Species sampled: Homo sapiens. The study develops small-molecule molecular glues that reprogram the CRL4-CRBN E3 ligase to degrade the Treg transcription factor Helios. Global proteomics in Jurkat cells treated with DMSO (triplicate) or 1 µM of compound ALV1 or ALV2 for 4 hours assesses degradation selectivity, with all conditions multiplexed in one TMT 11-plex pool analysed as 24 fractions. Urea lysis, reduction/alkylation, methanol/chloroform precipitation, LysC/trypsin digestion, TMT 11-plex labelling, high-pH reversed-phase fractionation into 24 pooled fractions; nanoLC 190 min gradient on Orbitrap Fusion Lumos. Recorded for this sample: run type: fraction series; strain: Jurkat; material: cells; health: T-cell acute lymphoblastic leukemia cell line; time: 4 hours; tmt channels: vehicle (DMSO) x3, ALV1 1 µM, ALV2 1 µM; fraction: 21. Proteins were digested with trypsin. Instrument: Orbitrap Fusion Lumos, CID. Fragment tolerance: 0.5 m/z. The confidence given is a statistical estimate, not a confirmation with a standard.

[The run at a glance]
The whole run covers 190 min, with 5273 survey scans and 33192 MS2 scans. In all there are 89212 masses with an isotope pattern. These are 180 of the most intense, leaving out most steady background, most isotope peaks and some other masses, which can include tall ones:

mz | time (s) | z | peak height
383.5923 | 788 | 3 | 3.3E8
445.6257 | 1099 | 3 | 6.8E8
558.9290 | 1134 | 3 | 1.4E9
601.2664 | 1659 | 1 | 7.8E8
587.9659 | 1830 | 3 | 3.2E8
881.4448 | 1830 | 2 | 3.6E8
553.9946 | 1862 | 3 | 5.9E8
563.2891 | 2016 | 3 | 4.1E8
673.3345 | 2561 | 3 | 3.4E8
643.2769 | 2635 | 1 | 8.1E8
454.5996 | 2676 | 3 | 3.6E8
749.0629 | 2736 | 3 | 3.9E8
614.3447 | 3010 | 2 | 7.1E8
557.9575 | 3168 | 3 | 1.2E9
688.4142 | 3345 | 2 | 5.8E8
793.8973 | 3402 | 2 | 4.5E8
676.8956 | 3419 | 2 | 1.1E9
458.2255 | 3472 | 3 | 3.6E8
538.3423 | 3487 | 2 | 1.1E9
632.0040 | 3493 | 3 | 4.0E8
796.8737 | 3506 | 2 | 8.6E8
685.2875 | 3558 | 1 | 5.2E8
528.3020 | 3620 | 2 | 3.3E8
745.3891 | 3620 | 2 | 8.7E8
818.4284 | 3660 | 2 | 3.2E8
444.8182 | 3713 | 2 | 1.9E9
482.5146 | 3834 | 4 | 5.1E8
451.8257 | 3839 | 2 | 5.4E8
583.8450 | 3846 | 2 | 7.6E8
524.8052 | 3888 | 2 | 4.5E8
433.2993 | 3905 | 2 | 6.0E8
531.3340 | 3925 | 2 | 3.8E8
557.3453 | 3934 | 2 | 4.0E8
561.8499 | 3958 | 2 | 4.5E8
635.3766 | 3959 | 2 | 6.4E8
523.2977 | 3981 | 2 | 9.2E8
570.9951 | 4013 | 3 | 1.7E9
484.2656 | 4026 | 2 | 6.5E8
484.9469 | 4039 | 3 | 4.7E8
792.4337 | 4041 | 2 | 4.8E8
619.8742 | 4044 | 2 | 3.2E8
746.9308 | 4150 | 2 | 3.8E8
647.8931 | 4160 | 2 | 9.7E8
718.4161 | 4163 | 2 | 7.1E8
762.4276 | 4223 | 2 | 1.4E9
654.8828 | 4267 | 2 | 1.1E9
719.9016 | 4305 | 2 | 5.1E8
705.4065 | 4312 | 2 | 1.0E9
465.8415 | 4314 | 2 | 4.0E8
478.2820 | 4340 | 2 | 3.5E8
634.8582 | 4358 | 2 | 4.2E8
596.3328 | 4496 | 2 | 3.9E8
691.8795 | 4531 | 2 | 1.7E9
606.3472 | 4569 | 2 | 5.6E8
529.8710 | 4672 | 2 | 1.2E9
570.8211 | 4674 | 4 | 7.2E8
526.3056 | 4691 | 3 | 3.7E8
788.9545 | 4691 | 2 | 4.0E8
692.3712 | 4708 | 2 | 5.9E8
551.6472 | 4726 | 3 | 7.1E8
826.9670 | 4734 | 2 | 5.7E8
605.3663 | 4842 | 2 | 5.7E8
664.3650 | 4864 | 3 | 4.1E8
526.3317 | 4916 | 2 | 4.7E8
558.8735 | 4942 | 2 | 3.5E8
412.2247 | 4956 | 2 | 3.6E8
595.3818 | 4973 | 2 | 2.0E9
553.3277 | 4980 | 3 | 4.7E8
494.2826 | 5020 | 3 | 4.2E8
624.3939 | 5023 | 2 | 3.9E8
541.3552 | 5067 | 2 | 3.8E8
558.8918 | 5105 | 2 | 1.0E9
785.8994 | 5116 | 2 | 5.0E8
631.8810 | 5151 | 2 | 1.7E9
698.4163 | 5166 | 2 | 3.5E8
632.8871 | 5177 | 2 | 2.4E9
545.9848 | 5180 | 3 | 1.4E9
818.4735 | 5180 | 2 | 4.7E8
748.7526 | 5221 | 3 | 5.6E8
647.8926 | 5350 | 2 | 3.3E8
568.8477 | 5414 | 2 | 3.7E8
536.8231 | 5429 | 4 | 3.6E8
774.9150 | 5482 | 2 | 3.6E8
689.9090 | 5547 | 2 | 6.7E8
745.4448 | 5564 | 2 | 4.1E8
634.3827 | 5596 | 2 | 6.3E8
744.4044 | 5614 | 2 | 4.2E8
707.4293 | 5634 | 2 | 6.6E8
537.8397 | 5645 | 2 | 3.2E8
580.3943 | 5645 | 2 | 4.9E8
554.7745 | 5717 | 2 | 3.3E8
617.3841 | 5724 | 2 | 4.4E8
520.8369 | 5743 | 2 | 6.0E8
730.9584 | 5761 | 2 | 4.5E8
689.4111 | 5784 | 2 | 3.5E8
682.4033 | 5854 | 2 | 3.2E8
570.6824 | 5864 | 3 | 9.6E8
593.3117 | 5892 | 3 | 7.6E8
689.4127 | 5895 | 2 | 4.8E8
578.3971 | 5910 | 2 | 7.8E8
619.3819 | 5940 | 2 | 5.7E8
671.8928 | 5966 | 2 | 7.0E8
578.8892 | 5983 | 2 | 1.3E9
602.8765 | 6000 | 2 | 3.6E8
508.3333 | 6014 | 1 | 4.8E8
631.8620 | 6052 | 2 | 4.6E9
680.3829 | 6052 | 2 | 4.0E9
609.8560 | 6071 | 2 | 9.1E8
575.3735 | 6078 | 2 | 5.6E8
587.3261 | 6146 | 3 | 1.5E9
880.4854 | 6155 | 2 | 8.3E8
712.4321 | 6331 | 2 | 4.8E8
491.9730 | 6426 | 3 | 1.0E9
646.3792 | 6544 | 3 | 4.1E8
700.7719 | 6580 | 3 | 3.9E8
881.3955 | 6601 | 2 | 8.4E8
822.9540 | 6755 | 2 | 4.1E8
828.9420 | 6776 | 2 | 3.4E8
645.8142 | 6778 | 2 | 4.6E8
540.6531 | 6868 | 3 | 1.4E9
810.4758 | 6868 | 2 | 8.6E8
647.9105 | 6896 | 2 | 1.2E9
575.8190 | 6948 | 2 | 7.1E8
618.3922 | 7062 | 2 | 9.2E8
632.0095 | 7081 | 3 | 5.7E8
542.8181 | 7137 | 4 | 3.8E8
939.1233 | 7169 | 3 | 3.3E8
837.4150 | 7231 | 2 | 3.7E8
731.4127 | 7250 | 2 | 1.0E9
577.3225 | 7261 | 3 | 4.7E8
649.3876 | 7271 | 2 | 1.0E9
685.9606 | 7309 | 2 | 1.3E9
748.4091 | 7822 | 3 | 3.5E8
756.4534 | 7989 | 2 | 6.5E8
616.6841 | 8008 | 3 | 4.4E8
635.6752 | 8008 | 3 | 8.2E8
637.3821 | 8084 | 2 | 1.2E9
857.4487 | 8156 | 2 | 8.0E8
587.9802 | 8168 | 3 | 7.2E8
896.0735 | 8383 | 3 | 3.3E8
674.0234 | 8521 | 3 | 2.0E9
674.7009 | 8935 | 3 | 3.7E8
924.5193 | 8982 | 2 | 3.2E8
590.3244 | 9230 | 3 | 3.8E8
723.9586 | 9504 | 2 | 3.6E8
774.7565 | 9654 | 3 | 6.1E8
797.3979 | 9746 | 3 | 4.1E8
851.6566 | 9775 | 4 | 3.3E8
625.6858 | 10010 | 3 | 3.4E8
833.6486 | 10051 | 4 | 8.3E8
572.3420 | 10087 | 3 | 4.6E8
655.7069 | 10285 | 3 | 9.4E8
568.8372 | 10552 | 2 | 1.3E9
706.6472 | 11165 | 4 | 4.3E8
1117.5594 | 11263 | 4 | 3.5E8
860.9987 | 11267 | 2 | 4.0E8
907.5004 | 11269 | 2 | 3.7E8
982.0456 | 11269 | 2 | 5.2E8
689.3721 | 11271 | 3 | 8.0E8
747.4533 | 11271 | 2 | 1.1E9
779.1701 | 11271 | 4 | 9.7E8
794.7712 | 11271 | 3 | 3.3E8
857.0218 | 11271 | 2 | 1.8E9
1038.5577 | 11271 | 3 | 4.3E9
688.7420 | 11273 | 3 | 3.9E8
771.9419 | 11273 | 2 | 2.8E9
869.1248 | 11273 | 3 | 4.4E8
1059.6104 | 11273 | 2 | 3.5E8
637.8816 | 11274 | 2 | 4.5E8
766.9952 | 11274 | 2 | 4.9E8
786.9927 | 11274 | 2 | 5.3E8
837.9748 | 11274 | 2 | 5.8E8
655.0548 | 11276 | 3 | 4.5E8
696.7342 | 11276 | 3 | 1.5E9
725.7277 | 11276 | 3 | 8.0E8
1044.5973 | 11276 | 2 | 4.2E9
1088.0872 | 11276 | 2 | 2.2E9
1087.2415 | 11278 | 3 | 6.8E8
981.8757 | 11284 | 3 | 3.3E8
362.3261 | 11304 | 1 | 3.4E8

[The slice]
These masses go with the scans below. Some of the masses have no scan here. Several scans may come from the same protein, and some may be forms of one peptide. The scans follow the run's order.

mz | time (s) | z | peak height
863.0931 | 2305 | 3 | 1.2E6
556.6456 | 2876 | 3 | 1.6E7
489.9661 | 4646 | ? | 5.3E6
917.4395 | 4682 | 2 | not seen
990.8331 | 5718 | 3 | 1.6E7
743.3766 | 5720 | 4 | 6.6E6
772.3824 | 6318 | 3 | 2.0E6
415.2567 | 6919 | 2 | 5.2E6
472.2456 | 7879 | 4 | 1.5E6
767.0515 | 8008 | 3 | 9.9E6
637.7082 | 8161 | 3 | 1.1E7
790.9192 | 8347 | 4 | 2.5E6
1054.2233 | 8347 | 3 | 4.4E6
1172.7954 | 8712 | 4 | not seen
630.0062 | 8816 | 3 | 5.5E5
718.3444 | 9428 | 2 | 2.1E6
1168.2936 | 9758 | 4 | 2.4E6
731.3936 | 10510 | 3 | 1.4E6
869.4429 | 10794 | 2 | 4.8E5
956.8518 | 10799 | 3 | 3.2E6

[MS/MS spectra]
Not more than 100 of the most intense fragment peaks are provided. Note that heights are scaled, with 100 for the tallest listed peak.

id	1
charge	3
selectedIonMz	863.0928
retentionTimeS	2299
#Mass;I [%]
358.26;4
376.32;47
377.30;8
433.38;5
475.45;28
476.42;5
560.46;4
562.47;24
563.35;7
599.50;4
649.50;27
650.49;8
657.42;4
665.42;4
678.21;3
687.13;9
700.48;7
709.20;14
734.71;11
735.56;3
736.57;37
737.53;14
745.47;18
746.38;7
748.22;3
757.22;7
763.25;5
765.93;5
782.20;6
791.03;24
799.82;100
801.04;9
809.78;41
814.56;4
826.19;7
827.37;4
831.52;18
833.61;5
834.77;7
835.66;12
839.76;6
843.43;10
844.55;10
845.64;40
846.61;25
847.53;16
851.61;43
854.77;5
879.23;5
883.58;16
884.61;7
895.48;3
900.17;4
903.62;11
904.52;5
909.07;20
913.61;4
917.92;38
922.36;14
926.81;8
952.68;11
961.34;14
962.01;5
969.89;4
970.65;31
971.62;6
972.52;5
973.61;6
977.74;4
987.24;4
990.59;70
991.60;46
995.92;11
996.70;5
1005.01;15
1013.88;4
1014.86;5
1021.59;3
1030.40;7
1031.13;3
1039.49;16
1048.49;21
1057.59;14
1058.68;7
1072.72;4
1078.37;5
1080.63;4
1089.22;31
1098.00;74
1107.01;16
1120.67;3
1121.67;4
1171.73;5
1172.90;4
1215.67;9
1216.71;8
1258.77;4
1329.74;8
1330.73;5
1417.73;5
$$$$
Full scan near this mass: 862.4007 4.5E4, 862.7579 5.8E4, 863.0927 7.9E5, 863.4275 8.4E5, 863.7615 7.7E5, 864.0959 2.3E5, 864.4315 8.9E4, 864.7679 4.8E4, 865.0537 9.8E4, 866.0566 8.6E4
Peaks accounted for:
- 799.82: y13++
- 990.59: b8
- 376.32: y1
- 991.60: b8 iso1
- 809.78: b14++
- 736.57: y5
- 970.65: y7
- 475.45: y2
- 649.50: y4
- 562.47: y3
- 745.47: b5
- 883.58: y6
- 709.20: b12++
- 737.53: y5 iso1
- 922.36: y16++
- 1057.59: y8
- 903.62: b7
- 952.68: y7-H2O
- 687.13: y11++
- 1215.67: b10
- 926.81: b16++
- 1216.71: b10 iso1
- 1329.74: b11
- 377.30: y1 iso1
- 650.49: y4 iso1
- 884.61: y6 iso1
- 1058.68: y8 iso1
- 563.35: y3 iso1
- 746.38: b5 iso1
- 971.62: y7 iso1
- 904.52: b7 iso1
- 476.42: y2 iso1
- 1330.73: b11 iso1
- 765.93: b13++
- 1171.73: y9
- 665.42: b11++
- 1258.77: y10
- 560.46: b3
- 1172.90: y9 iso1
Best hit: [TMT6plex]-QSDGQTGSPQNSNSSFSSSVK[TMT6plex]
Match confidence: high, 99%
Source protein: Putative Polycomb group protein ASXL2 (ASXL2, Q76L83)

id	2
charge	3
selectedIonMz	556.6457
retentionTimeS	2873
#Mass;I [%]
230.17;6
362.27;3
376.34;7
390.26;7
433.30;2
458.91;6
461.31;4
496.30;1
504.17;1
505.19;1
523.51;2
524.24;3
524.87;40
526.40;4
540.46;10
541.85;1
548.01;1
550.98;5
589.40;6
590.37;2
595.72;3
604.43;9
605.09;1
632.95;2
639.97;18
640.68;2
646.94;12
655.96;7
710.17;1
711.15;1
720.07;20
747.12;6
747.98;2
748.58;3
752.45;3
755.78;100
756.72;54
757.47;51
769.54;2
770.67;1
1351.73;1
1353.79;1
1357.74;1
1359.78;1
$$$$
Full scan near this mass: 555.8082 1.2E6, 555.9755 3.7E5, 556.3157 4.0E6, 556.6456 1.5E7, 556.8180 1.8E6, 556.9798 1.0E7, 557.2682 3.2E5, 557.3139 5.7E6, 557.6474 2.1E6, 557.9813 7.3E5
Peaks accounted for:
- 524.87: b8++
- 639.97: y11++
- 646.94: b11++
- 604.43: y10++
- 390.26: b1
- 376.34: y1
- 458.91: y7++
- 550.98: precursor-H2O+++
- 461.31: b2
- 362.27: a1
- 752.45: b5
- 523.51: y8-H2O++
Best hit: [TMT6plex]-C[Carbamidomethyl]ASGFLLAADGK[TMT6plex]
Match confidence: low, 60%
Source protein: Fibulin-2 (FBLN2, P98095), if the peptide is right

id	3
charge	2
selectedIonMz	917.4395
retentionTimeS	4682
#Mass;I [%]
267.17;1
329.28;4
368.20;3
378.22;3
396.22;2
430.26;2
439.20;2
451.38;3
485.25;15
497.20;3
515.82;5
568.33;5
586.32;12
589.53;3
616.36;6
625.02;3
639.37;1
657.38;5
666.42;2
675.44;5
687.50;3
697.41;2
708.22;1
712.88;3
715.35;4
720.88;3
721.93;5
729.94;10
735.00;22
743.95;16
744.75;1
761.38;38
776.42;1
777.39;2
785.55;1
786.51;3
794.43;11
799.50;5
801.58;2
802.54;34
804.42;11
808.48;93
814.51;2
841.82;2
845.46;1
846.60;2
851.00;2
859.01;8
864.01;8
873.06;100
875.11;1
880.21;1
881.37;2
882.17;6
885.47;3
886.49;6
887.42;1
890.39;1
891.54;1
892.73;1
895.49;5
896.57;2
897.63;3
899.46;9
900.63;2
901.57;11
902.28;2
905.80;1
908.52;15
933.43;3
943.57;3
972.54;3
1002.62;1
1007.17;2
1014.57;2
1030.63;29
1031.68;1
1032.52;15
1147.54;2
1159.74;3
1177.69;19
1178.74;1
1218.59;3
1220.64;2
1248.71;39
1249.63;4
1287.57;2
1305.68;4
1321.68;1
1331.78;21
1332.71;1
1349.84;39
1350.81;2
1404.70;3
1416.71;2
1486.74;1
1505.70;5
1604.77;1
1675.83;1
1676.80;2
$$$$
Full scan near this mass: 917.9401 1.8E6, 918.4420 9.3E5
Peaks accounted for:
- 873.06: b14++
- 808.48: b13++
- 1248.71: b10
- 1349.84: b11
- 802.54: b6
- 1030.63: b8
- 735.00: b12-H2O++
- 1331.78: b11-H2O
- 1177.69: b9
- 743.95: b12++
- 1032.52: y9
- 908.52: precursor-H2O++
- 485.25: y4
- 586.32: y5
- 901.57: b7
- 804.42: y7
- 864.01: b14-H2O++
- 616.36: b4
- 657.38: y6
- 1505.70: y14
- 568.33: y5-H2O
- 1249.63: b10 iso1
- 329.28: b1
- 1218.59: y11
- 687.50: b5
- 1404.70: y13
- 933.43: y8
- 1159.74: b9-H2O
- 786.51: y7-H2O
- 1350.81: b11 iso1
- 1031.68: b8 iso1
- 1332.71: b11-H2O iso1
- 1178.74: b9 iso1
Best hit: [TMT6plex]-VTGEADVEFATHEEA
Match confidence: high, 99%
Source protein: Heterogeneous nuclear ribonucleoprotein F (HNRNPF, P52597)

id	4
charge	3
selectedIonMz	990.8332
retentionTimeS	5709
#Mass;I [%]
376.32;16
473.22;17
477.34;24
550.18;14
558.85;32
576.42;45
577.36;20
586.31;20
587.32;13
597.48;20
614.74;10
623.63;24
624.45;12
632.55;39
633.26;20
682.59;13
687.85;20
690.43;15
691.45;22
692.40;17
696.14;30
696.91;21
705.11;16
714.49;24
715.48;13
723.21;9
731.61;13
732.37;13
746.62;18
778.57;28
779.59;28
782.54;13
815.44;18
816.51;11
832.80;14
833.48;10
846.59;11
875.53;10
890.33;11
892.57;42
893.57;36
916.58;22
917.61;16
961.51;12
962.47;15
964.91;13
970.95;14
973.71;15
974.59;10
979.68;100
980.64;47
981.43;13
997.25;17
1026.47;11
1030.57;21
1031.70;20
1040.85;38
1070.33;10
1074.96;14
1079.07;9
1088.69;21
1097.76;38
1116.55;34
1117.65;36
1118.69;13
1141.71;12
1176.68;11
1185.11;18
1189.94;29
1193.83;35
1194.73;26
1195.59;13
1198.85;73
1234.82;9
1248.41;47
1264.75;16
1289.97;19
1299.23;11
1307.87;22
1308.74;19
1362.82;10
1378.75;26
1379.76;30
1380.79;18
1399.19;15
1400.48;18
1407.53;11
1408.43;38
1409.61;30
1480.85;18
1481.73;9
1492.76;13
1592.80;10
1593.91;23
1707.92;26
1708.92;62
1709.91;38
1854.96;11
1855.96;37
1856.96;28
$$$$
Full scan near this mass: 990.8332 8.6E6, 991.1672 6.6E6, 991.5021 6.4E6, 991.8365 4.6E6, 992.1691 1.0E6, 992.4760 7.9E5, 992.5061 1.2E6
Peaks accounted for:
- 979.68: y7
- 980.64: y7 iso1
- 576.42: y3
- 892.57: y6
- 632.55: y9++
- 1116.55: y8
- 558.85: y8++
- 778.57: y5
- 1378.75: y10
- 1707.92: b13
- 477.34: y2
- 714.49: b4
- 1307.87: b9
- 916.58: b6
- 691.45: y4
- 1030.57: b7
- 586.31: b3
- 577.36: y3 iso1
- 1308.74: b9 iso1
- 815.44: b5
- 746.62: y11++
- 473.22: b2
- 376.32: y1
- 917.61: b6 iso1
- 970.95: y15++
- 832.80: y13++
- 731.61: b11-H2O++
- 715.48: b4 iso1
- 1854.96: b14
- 1176.68: b8-NH3
- 816.51: b5 iso1
- 875.53: y6-NH3
- 1592.80: b12
Best hit: [TMT6plex]-ENIQTTNYNTALDFHSNSDVTK[TMT6plex]
Match confidence: high, 99%
Source protein: Outer kinetochore KNL1 complex subunit KNL1 (KNL1, Q8NG31)

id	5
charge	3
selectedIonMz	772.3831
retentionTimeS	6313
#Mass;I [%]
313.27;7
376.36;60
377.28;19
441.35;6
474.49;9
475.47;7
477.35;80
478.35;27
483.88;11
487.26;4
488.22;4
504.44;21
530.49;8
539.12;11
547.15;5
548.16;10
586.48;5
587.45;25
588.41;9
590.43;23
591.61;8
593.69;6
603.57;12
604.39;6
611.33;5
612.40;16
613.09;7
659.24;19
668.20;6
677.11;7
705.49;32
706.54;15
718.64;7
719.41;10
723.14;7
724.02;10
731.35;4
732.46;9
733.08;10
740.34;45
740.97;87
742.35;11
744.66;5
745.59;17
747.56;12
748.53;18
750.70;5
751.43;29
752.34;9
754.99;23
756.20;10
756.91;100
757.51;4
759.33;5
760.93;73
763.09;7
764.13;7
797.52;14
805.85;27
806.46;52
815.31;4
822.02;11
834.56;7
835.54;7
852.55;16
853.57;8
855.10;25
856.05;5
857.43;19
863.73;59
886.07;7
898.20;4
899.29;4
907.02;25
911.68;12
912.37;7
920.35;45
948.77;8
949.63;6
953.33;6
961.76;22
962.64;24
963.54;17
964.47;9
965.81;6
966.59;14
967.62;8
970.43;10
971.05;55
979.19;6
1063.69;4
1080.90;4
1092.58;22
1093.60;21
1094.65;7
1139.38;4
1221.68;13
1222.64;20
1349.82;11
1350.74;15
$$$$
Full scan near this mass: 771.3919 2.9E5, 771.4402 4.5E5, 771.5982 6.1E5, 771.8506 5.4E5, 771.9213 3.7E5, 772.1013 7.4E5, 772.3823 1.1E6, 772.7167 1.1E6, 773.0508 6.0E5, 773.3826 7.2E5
Peaks accounted for:
- 477.35: y2
- 376.36: y1
- 863.73: b12++
- 920.35: b13++
- 705.49: y4
- 478.35: y2 iso1
- 805.85: b11++
- 587.45: b3
- 590.43: y3
- 1092.58: b7
- 377.28: y1 iso1
- 852.55: y5
- 612.40: y8++
- 706.54: y4 iso1
- 966.59: y6
- 1221.68: b8
- 747.56: b4
- 483.88: y6++
- 1349.82: b9
- 548.16: y7++
- 970.43: b14++
- 474.49: b2
- 588.41: b3 iso1
- 732.46: b10++ or y10-H2O++
- 967.62: y6 iso1
- 853.57: y5 iso1
- 591.61: y3 iso1
- 677.11: y9++
- 611.33: b8++
Best hit: [TMT6plex]-MIIC[Carbamidomethyl]SEEEQNM[Oxidation]DLTK[TMT6plex]
Match confidence: high, 99%
Source protein: Outer kinetochore KNL1 complex subunit KNL1 (KNL1, Q8NG31)

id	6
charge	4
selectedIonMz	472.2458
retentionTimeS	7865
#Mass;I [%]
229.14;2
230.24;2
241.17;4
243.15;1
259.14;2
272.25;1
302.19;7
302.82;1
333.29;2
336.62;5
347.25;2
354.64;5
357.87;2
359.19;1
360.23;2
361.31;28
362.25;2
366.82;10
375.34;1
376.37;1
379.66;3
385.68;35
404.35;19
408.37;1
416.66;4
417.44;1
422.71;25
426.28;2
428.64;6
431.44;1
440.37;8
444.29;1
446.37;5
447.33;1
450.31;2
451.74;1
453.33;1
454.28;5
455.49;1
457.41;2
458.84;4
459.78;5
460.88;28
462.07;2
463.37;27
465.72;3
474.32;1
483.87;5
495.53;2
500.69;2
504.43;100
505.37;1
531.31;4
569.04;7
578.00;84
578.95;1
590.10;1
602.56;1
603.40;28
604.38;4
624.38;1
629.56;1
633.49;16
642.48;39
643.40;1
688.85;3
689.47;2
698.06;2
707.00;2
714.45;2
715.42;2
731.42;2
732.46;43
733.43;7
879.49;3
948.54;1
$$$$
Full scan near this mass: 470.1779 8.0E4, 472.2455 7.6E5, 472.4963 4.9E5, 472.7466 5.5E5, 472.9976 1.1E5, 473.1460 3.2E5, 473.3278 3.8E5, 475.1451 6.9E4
Peaks accounted for:
- 504.43: y8++
- 578.00: y9++
- 732.46: b4
- 642.48: y10++
- 385.68: y9+++
- 460.88: y7++
- 603.40: b3
- 361.31: b1
- 422.71: y10-H2O+++
- 404.35: y6++
- 633.49: y10-H2O++
- 366.82: b4++
- 733.43: b4 iso1
- 446.37: a2
- 483.87: b6++
- 454.28: y3-H2O
- 604.38: b3 iso1
- 879.49: b5
- 714.45: b4-H2O
- 333.29: a1
- 362.25: b1 iso1
Best hit: [TMT6plex]-MLEEFSLVVHHC[Carbamidomethyl]R
Match confidence: high, 99%
Source protein: Outer kinetochore KNL1 complex subunit KNL1 (KNL1, Q8NG31)

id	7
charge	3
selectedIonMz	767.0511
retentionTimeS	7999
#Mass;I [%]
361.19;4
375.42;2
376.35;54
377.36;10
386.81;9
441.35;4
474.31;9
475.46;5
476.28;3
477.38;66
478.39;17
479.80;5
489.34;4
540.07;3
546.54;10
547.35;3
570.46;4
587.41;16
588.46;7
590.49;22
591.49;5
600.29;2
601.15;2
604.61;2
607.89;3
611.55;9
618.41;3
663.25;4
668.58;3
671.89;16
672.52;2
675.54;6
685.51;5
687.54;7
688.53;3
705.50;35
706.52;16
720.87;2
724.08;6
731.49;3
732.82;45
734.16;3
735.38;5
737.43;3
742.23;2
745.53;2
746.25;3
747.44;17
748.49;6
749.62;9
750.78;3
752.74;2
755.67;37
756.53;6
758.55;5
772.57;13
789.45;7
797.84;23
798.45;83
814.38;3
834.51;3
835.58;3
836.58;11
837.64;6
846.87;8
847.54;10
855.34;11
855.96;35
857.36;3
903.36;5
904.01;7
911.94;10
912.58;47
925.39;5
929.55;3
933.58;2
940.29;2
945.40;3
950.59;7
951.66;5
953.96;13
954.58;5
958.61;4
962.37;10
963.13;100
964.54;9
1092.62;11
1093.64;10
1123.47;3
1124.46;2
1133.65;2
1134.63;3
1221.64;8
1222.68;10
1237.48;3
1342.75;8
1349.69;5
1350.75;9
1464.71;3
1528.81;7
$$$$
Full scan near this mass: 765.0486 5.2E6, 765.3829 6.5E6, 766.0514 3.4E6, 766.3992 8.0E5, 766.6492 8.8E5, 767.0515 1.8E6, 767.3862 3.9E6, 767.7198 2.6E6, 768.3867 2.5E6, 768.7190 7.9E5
Against scan 5, the neutral mass is about 16.00 Da lighter. The peaks in common include scan 5's b7, b8, b8++, b9, y1, y2, y3 and y4. Shifted by that mass, divided by the ion's charge: scan 5's b11++ to 797.84, b12++ to 855.34, b13++ to 911.94, b14++ to 962.37, y5 to 836.58.
Peaks accounted for:
- 477.38: y2
- 376.35: y1
- 732.82: b10++
- 705.50: y4
- 797.84: b11++
- 590.49: y3
- 747.44: b4
- 478.39: y2 iso1
- 706.52: y4 iso1
- 587.41: b3
- 1092.62: b7
- 855.34: b12++
- 836.58: y5
- 962.37: b14++
- 377.36: y1 iso1
- 911.94: b13++
- 474.31: b2
- 611.55: b8++
- 1221.64: b8
- 950.59: y6
- 588.46: b3 iso1
- 687.54: y4-H2O
- 837.64: y5 iso1
- 748.49: b4 iso1
- 951.66: y6 iso1
- 591.49: y3 iso1
- 1349.69: b9
- 361.19: b1
- 834.51: b5
- 933.58: y6-NH3
Best hit: [TMT6plex]-MIIC[Carbamidomethyl]SEEEQNMDLTK[TMT6plex]
Match confidence: high, 99%
Source protein: Outer kinetochore KNL1 complex subunit KNL1 (KNL1, Q8NG31)

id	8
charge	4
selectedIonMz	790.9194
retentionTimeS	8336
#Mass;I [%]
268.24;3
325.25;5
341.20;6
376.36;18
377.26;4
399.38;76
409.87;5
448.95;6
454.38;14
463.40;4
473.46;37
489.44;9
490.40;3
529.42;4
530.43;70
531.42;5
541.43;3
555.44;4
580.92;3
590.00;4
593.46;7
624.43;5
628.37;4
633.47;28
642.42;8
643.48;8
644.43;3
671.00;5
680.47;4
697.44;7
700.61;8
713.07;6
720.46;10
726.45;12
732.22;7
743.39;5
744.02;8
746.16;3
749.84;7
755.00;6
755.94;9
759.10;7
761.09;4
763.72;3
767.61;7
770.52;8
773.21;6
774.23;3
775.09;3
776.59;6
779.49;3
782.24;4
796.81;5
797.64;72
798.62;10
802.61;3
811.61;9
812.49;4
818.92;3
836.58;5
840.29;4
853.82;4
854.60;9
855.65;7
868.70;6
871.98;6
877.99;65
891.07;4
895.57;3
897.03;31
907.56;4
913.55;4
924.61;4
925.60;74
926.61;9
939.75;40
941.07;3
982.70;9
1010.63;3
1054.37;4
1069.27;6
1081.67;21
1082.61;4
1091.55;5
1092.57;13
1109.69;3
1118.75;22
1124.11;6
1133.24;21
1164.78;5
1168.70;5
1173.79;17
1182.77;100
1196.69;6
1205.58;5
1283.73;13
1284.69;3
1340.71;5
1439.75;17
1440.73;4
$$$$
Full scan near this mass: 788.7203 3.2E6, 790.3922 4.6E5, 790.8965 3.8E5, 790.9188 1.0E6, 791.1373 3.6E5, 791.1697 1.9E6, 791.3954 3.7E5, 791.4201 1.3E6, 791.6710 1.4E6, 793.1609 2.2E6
Peaks accounted for:
- 1182.77: b23++
- 399.38: y6++
- 925.60: b7
- 797.64: y6
- 530.43: y3
- 939.75: y18++
- 473.46: y2
- 1118.75: y22++
- 1133.24: b22++
- 1081.67: a9
- 376.36: y1
- 1173.79: b23-H2O++
- 1283.73: b11
- 726.45: b13++
- 798.62: y6 iso1
- 811.61: b15++
- 926.61: b7 iso1
- 854.60: b6
- 770.52: y14++
- 643.48: y4
- 700.61: y5
- 593.46: b3
- 767.61: b5
- 755.00: b14++
- 1196.69: b10
- 531.42: y3 iso1
- 836.58: b6-H2O
- 680.47: b4
- 377.26: y1 iso1
- 907.56: b7-H2O
- 891.07: y17++
- 1109.69: b9
- 941.07: b18++
- 644.43: y4 iso1
Best hit: [TMT6plex]-SYLSSSAPSSSPAGLDGSQQGAVPGLGPK[TMT6plex]
Match confidence: high, 99%
Source protein: LIM domain-containing protein 1 (LIMD1, Q9UGP4)

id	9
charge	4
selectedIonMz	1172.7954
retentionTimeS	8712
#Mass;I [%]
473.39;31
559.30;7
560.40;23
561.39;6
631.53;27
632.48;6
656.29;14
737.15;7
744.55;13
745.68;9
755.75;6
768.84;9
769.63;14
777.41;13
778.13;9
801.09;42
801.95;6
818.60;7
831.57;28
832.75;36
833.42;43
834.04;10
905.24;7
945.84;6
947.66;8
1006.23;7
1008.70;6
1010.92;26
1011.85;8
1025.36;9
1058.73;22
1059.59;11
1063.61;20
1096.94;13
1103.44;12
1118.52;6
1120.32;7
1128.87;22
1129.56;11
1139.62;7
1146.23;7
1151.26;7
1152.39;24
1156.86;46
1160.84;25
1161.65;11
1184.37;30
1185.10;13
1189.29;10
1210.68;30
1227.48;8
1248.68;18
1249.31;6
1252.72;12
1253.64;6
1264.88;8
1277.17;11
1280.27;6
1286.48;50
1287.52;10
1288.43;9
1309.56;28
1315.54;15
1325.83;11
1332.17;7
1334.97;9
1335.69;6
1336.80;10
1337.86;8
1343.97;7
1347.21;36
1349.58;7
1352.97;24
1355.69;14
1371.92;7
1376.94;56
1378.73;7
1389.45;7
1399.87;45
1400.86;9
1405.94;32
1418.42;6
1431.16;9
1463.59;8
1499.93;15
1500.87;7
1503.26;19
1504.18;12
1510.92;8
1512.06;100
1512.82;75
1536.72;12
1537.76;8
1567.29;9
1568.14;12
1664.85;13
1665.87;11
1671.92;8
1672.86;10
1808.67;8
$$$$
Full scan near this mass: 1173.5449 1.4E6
Peaks accounted for:
- 1512.06: y25++
- 1399.87: b11
- 473.39: y2
- 1210.68: b30+++
- 1184.37: y19++
- 831.57: y6
- 631.53: y4
- 1160.84: b19++
- 1352.97: b34+++ or y34+++
- 560.40: y3
- 1058.73: y8
- 1499.93: y11
- 1664.85: b13
- 744.55: y5
- 1536.72: b12 or b26++
- 1252.72: b10 or b21++
- 1059.59: y8 iso1
- 1665.87: b13 iso1
- 1336.80: y10
- 768.84: b12++
- 1400.86: b11 iso1
- 1337.86: y10 iso1
- 947.66: b7
- 1671.92: y13
- 818.60: b6
- 1500.87: y11 iso1
- 559.30: b3
- 905.24: y14++
- 1389.45: b23++
- 561.39: y3 iso1
- 632.48: y4 iso1
Best hit: [TMT6plex]-ESLATSEM[Oxidation]SAFHQPGPC[Carbamidomethyl]EDPSC[Carbamidomethyl]LTHGDYYDNLSLASPK[TMT6plex] picked at isotope +2
Match confidence: fairly high, 95%
Source protein: LIM domain-containing protein 1 (LIMD1, Q9UGP4)

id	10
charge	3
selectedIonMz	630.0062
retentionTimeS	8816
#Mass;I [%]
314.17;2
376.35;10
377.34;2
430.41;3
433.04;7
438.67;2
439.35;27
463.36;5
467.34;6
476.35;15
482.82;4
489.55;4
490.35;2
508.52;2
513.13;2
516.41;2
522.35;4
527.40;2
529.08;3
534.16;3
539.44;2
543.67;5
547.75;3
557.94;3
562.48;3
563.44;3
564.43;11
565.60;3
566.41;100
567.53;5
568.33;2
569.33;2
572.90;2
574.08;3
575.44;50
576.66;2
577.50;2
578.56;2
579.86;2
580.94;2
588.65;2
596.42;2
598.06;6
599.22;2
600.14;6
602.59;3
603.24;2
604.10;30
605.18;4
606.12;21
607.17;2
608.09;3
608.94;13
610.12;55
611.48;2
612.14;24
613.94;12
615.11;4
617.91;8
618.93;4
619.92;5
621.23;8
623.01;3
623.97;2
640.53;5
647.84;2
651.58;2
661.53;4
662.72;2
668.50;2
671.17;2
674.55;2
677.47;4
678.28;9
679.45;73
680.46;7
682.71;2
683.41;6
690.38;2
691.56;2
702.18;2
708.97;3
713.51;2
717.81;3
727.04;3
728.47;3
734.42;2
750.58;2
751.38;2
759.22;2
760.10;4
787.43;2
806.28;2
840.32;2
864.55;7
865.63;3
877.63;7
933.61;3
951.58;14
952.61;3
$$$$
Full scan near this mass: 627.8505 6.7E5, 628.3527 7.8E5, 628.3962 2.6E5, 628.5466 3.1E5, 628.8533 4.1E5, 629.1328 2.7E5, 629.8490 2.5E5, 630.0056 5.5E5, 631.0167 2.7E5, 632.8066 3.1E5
Peaks accounted for: no assignments
Best hit: unidentified

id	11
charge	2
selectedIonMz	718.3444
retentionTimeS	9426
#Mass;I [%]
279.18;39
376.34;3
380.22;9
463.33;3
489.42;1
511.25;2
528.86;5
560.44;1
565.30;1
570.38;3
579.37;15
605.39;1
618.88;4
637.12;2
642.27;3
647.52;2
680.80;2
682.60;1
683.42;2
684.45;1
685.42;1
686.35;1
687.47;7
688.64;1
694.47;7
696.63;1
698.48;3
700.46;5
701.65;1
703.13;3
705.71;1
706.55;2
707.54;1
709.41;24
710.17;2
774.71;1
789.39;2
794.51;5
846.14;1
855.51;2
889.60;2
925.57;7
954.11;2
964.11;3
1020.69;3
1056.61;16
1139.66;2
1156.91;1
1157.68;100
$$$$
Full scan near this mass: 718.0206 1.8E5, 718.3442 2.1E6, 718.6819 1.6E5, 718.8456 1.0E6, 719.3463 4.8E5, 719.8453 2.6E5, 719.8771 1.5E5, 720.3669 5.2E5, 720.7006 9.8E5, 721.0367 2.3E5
Peaks accounted for:
- 1157.68: b9
- 279.18: y2
- 709.41: precursor-H2O++
- 1056.61: b8
- 380.22: y3
- 925.57: b7
- 794.51: b6
- 642.27: y5
- 511.25: y4
Best hit: [TMT6plex]-TAGTSFMMTPY
Match confidence: high, 99%
Source protein: Mitogen-activated protein kinase 8 (MAPK8, P45983) (or a close relative)

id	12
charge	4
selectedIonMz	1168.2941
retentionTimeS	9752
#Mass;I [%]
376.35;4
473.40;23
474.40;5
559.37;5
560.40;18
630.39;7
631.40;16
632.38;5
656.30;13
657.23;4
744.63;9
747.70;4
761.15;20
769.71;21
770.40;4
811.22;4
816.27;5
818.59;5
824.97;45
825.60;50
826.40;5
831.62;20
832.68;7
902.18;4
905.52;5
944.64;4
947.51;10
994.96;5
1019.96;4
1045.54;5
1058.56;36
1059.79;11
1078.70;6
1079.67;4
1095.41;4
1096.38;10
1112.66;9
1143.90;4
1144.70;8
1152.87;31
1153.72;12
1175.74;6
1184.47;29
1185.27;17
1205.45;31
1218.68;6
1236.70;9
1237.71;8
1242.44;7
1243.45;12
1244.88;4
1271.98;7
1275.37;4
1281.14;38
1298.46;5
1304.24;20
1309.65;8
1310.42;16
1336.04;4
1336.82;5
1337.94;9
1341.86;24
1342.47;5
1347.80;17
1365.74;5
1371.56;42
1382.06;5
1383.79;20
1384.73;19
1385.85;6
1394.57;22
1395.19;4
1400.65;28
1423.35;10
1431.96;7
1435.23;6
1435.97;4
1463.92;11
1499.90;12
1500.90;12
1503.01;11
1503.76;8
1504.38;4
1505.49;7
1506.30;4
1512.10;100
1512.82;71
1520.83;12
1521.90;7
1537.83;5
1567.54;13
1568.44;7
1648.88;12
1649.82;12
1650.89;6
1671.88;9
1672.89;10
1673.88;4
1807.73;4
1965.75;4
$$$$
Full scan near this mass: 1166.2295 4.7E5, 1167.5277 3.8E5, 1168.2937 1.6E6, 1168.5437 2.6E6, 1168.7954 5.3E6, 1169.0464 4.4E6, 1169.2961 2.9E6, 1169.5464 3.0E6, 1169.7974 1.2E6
Peaks accounted for:
- 1512.10: y25++
- 824.97: b13++
- 1371.56: y35+++
- 1058.56: y8
- 1152.87: b19++
- 1184.47: y19++
- 473.40: y2
- 761.15: b12++
- 1383.79: b11
- 831.62: y6
- 1384.73: b11 iso1
- 560.40: y3
- 631.40: y4
- 1499.90: y11
- 1520.83: b12
- 1649.82: b13 iso1
- 1648.88: b13
- 1500.90: y11 iso1
- 947.51: b7
- 1672.89: y13 iso1
- 1671.88: y13
- 744.63: y5
- 1236.70: b10
- 1237.71: b10 iso1
- 832.68: y6 iso1
- 630.39: b4
- 1521.90: b12 iso1
- 1218.68: b10-H2O
- 1078.70: b8
- 632.38: y4 iso1
- 474.40: y2 iso1
- 1336.82: y10
- 559.37: b3
- 818.59: b6
- 1244.88: b21++
- 376.35: y1
- 1079.67: b8 iso1
- 902.18: b15++
- 944.64: y7
Best hit: [TMT6plex]-ESLATSEMSAFHQPGPC[Carbamidomethyl]EDPSC[Carbamidomethyl]LTHGDYYDNLSLASPK[TMT6plex]
Match confidence: high, 99%
Source protein: LIM domain-containing protein 1 (LIMD1, Q9UGP4)

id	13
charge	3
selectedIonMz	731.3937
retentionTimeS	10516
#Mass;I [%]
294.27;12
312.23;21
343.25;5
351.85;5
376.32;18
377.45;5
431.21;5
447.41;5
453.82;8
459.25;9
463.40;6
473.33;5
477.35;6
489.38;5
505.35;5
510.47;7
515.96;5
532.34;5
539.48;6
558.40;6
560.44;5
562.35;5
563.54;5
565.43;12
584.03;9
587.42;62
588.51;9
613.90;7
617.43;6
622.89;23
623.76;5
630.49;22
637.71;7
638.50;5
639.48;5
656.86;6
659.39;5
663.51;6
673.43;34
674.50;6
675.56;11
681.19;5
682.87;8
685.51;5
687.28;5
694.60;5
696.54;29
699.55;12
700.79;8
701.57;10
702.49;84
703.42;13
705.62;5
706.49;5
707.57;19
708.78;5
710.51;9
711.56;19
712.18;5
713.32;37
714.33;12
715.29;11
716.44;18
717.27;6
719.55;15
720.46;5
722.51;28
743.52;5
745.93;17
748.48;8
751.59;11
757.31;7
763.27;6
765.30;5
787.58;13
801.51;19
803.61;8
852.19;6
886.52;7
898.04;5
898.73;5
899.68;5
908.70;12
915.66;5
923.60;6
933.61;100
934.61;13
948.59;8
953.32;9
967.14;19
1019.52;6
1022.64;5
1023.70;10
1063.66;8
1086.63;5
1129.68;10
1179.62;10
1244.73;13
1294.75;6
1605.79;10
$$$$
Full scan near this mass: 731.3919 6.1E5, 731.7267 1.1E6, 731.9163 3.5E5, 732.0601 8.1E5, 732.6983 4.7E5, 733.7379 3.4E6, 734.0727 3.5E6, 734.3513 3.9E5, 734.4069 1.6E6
Peaks accounted for:
- 933.61: b6
- 702.49: y4
- 587.42: y3
- 696.54: b10++
- 622.89: b9++
- 630.49: y9++
- 801.51: y5
- 376.32: y1
- 745.93: b11++
- 1244.73: b9
- 787.58: y12++
- 703.42: y4 iso1
- 934.61: b6 iso1
- 565.43: b8++
- 294.27: y3++
- 1129.68: b8
- 1605.79: b12
- 588.51: y3 iso1
- 803.61: b12++
- 748.48: b4
- 948.59: y6
- 1063.66: y7
- 613.90: b9-H2O++
- 351.85: y4++
- 532.34: y7++
- 515.96: b7++
- 343.25: b1
- 377.45: y1 iso1
- 473.33: y2-NH3
- 694.60: y10++
Best hit: [TMT6plex]-IEFEGQPVDFVDPNK[TMT6plex]
Match confidence: high, 99%
Source protein: Carbamoyl-phosphate synthase [ammonia], mitochondrial (CPS1, P31327)

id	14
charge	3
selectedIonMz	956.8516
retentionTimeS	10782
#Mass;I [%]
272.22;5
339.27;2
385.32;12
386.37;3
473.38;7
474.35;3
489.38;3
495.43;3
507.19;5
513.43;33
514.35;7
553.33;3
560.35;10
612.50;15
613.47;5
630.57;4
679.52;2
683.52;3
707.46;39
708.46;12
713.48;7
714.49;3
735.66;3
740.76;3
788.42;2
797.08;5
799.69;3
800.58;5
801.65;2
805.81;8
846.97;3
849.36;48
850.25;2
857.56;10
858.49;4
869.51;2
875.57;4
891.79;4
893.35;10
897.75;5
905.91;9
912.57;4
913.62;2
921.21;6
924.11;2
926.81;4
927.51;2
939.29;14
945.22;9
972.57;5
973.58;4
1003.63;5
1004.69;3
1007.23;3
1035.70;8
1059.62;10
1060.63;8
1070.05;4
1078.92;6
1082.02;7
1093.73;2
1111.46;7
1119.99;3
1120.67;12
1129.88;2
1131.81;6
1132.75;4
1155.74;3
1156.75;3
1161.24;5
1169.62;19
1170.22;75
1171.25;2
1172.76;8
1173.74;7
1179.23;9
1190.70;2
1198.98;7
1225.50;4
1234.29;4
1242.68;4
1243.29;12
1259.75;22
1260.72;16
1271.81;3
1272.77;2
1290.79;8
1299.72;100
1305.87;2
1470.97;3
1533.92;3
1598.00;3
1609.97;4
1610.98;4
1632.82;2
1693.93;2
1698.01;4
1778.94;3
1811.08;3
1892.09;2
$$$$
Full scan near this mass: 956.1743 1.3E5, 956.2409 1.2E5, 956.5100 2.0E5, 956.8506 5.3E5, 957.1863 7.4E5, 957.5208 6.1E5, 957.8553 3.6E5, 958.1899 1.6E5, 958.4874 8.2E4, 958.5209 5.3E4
Peaks accounted for:
- 849.36: b14++
- 707.46: b5
- 513.43: y4
- 1259.75: b10
- 1169.62: b21-H2O++
- 1260.72: b10 iso1
- 612.50: y5
- 385.32: y3
- 708.46: b5 iso1
- 857.56: y8
- 1059.62: y10
- 560.35: b4
- 905.91: b15++
- 1060.63: y10 iso1
- 1172.76: y11
- 713.48: y6
- 1173.74: y11 iso1
- 514.35: y4 iso1
- 1131.81: b9
- 1003.63: b8
- 972.57: y9
- 613.47: y5 iso1
- 272.22: y2
- 800.58: y7
- 1610.98: y15 iso1
- 1609.97: y15
- 1132.75: b9 iso1
- 875.57: b7
- 858.49: y8 iso1
- 973.58: y9 iso1
- 1271.81: y12
- 714.49: y6 iso1
- 799.69: b13++
- 386.37: y3 iso1
- 1004.69: b8 iso1
- 489.38: b3
- 735.66: b12++
- 1598.00: b13
- 1272.77: y12 iso1
- 801.65: y7 iso1
- 1190.70: y22++
- 869.51: y16++
Best hit: [TMT6plex]-TSAAFPAQQQPLQVLSDGSTVQLPR
Match confidence: high, 99%
Source protein: Isoform 4 of Putative EP400-like protein (EP400P1, Q6ZTU2-5)

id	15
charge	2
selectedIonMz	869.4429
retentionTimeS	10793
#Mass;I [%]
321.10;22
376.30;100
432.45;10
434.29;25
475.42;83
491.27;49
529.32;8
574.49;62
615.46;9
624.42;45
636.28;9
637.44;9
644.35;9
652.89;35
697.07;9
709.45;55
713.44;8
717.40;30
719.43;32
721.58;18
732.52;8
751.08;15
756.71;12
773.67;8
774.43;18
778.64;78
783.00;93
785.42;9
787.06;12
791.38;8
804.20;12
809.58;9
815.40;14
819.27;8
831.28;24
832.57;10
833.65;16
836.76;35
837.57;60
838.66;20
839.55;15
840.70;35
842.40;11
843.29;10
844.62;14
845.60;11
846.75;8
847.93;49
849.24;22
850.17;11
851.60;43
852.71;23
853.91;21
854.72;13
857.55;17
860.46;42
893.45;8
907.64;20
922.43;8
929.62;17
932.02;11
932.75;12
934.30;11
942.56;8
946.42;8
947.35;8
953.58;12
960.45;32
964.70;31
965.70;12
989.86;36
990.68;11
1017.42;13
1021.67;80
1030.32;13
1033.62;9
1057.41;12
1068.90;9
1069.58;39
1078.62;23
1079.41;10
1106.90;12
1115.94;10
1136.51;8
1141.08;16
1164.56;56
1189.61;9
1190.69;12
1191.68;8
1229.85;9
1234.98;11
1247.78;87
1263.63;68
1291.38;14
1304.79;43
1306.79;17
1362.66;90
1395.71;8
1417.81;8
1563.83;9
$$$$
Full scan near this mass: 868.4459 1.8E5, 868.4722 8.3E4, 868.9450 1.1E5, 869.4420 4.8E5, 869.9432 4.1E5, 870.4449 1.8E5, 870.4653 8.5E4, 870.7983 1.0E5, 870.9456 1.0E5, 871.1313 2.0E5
Peaks accounted for:
- 376.30: y1
- 783.00: y13++
- 1362.66: b13
- 1247.78: y10
- 475.42: y2
- 1021.67: y8
- 778.64: y5
- 1263.63: b12
- 574.49: y3
- 1164.56: b11
- 709.45: y12++
- 491.27: b4
- 624.42: y10++
- 1304.79: y11
- 860.46: precursor-H2O++
- 652.89: y11++
- 960.45: b9
- 964.70: y7
- 717.40: b6
- 434.29: b3
- 831.28: b8
- 321.10: b2
- 907.64: y6
- 721.58: y4
- 774.43: b7
- 1017.42: b10
- 965.70: y7 iso1
- 1136.51: a11
- 1417.81: y12
Best hit: [Acetyl]-MM[Oxidation]LGPEGGEGFVVK[TMT6plex]
Match confidence: fairly high, 90%
Close rivals: [Acetyl]-M[Oxidation]MLGPEGGEGFVVK[TMT6plex], very low, 10%
Too few site-determining ions to place the modification firmly.
Source protein: Heterogeneous nuclear ribonucleoprotein F (HNRNPF, P52597)

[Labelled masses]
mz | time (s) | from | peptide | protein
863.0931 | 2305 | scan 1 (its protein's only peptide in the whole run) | [TMT6plex]-QSDGQTGSPQNSNSSFSSSVK[TMT6plex] | ASXL2 (rests on one peptide)
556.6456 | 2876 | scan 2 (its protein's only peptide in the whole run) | [TMT6plex]-C[Carbamidomethyl]ASGFLLAADGK[TMT6plex] (uncertain) | FBLN2, if the peptide is right (rests on one peptide)
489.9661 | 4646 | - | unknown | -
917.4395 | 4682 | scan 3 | [TMT6plex]-VTGEADVEFATHEEA | HNRNPF
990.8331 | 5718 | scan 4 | [TMT6plex]-ENIQTTNYNTALDFHSNSDVTK[TMT6plex] | KNL1
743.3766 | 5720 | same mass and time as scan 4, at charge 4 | [TMT6plex]-ENIQTTNYNTALDFHSNSDVTK[TMT6plex] | KNL1
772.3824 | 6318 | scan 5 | [TMT6plex]-MIIC[Carbamidomethyl]SEEEQNM[Oxidation]DLTK[TMT6plex] | KNL1
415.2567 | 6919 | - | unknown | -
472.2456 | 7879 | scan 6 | [TMT6plex]-MLEEFSLVVHHC[Carbamidomethyl]R | KNL1
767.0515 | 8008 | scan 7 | [TMT6plex]-MIIC[Carbamidomethyl]SEEEQNMDLTK[TMT6plex] | KNL1
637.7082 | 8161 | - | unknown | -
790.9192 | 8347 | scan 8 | [TMT6plex]-SYLSSSAPSSSPAGLDGSQQGAVPGLGPK[TMT6plex] | LIMD1
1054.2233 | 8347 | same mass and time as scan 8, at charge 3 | [TMT6plex]-SYLSSSAPSSSPAGLDGSQQGAVPGLGPK[TMT6plex] | LIMD1
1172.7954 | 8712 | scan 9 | [TMT6plex]-ESLATSEM[Oxidation]SAFHQPGPC[Carbamidomethyl]EDPSC[Carbamidomethyl]LTHGDYYDNLSLASPK[TMT6plex] picked at isotope +2 | LIMD1
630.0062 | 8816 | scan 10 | unknown | -
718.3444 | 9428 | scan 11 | [TMT6plex]-TAGTSFMMTPY | MAPK8 (or a close relative)
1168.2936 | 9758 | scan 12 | [TMT6plex]-ESLATSEMSAFHQPGPC[Carbamidomethyl]EDPSC[Carbamidomethyl]LTHGDYYDNLSLASPK[TMT6plex] | LIMD1
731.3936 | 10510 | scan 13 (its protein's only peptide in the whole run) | [TMT6plex]-IEFEGQPVDFVDPNK[TMT6plex] | CPS1 (rests on one peptide)
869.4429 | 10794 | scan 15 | [Acetyl]-MM[Oxidation]LGPEGGEGFVVK[TMT6plex] (site uncertain) | HNRNPF
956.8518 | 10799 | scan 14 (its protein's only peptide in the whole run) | [TMT6plex]-TSAAFPAQQQPLQVLSDGSTVQLPR | EP400P1 (rests on one peptide)

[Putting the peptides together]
- Scans 3 and 15: 2 peptides of Heterogeneous nuclear ribonucleoprotein F (HNRNPF, P52597). These scans cover residues 1-14 and 327-341 of its 415 residues.
- Scans 4, 5, 6 and 7: 3 peptides of Outer kinetochore KNL1 complex subunit KNL1 (KNL1, Q8NG31). These scans cover residues 778-792, 1535-1556 and 2225-2237 of its 2342 residues.
- Scans 8, 9 and 12: 2 peptides of LIM domain-containing protein 1 (LIMD1, Q9UGP4). These scans cover residues 152-189 and 343-371 of its 676 residues.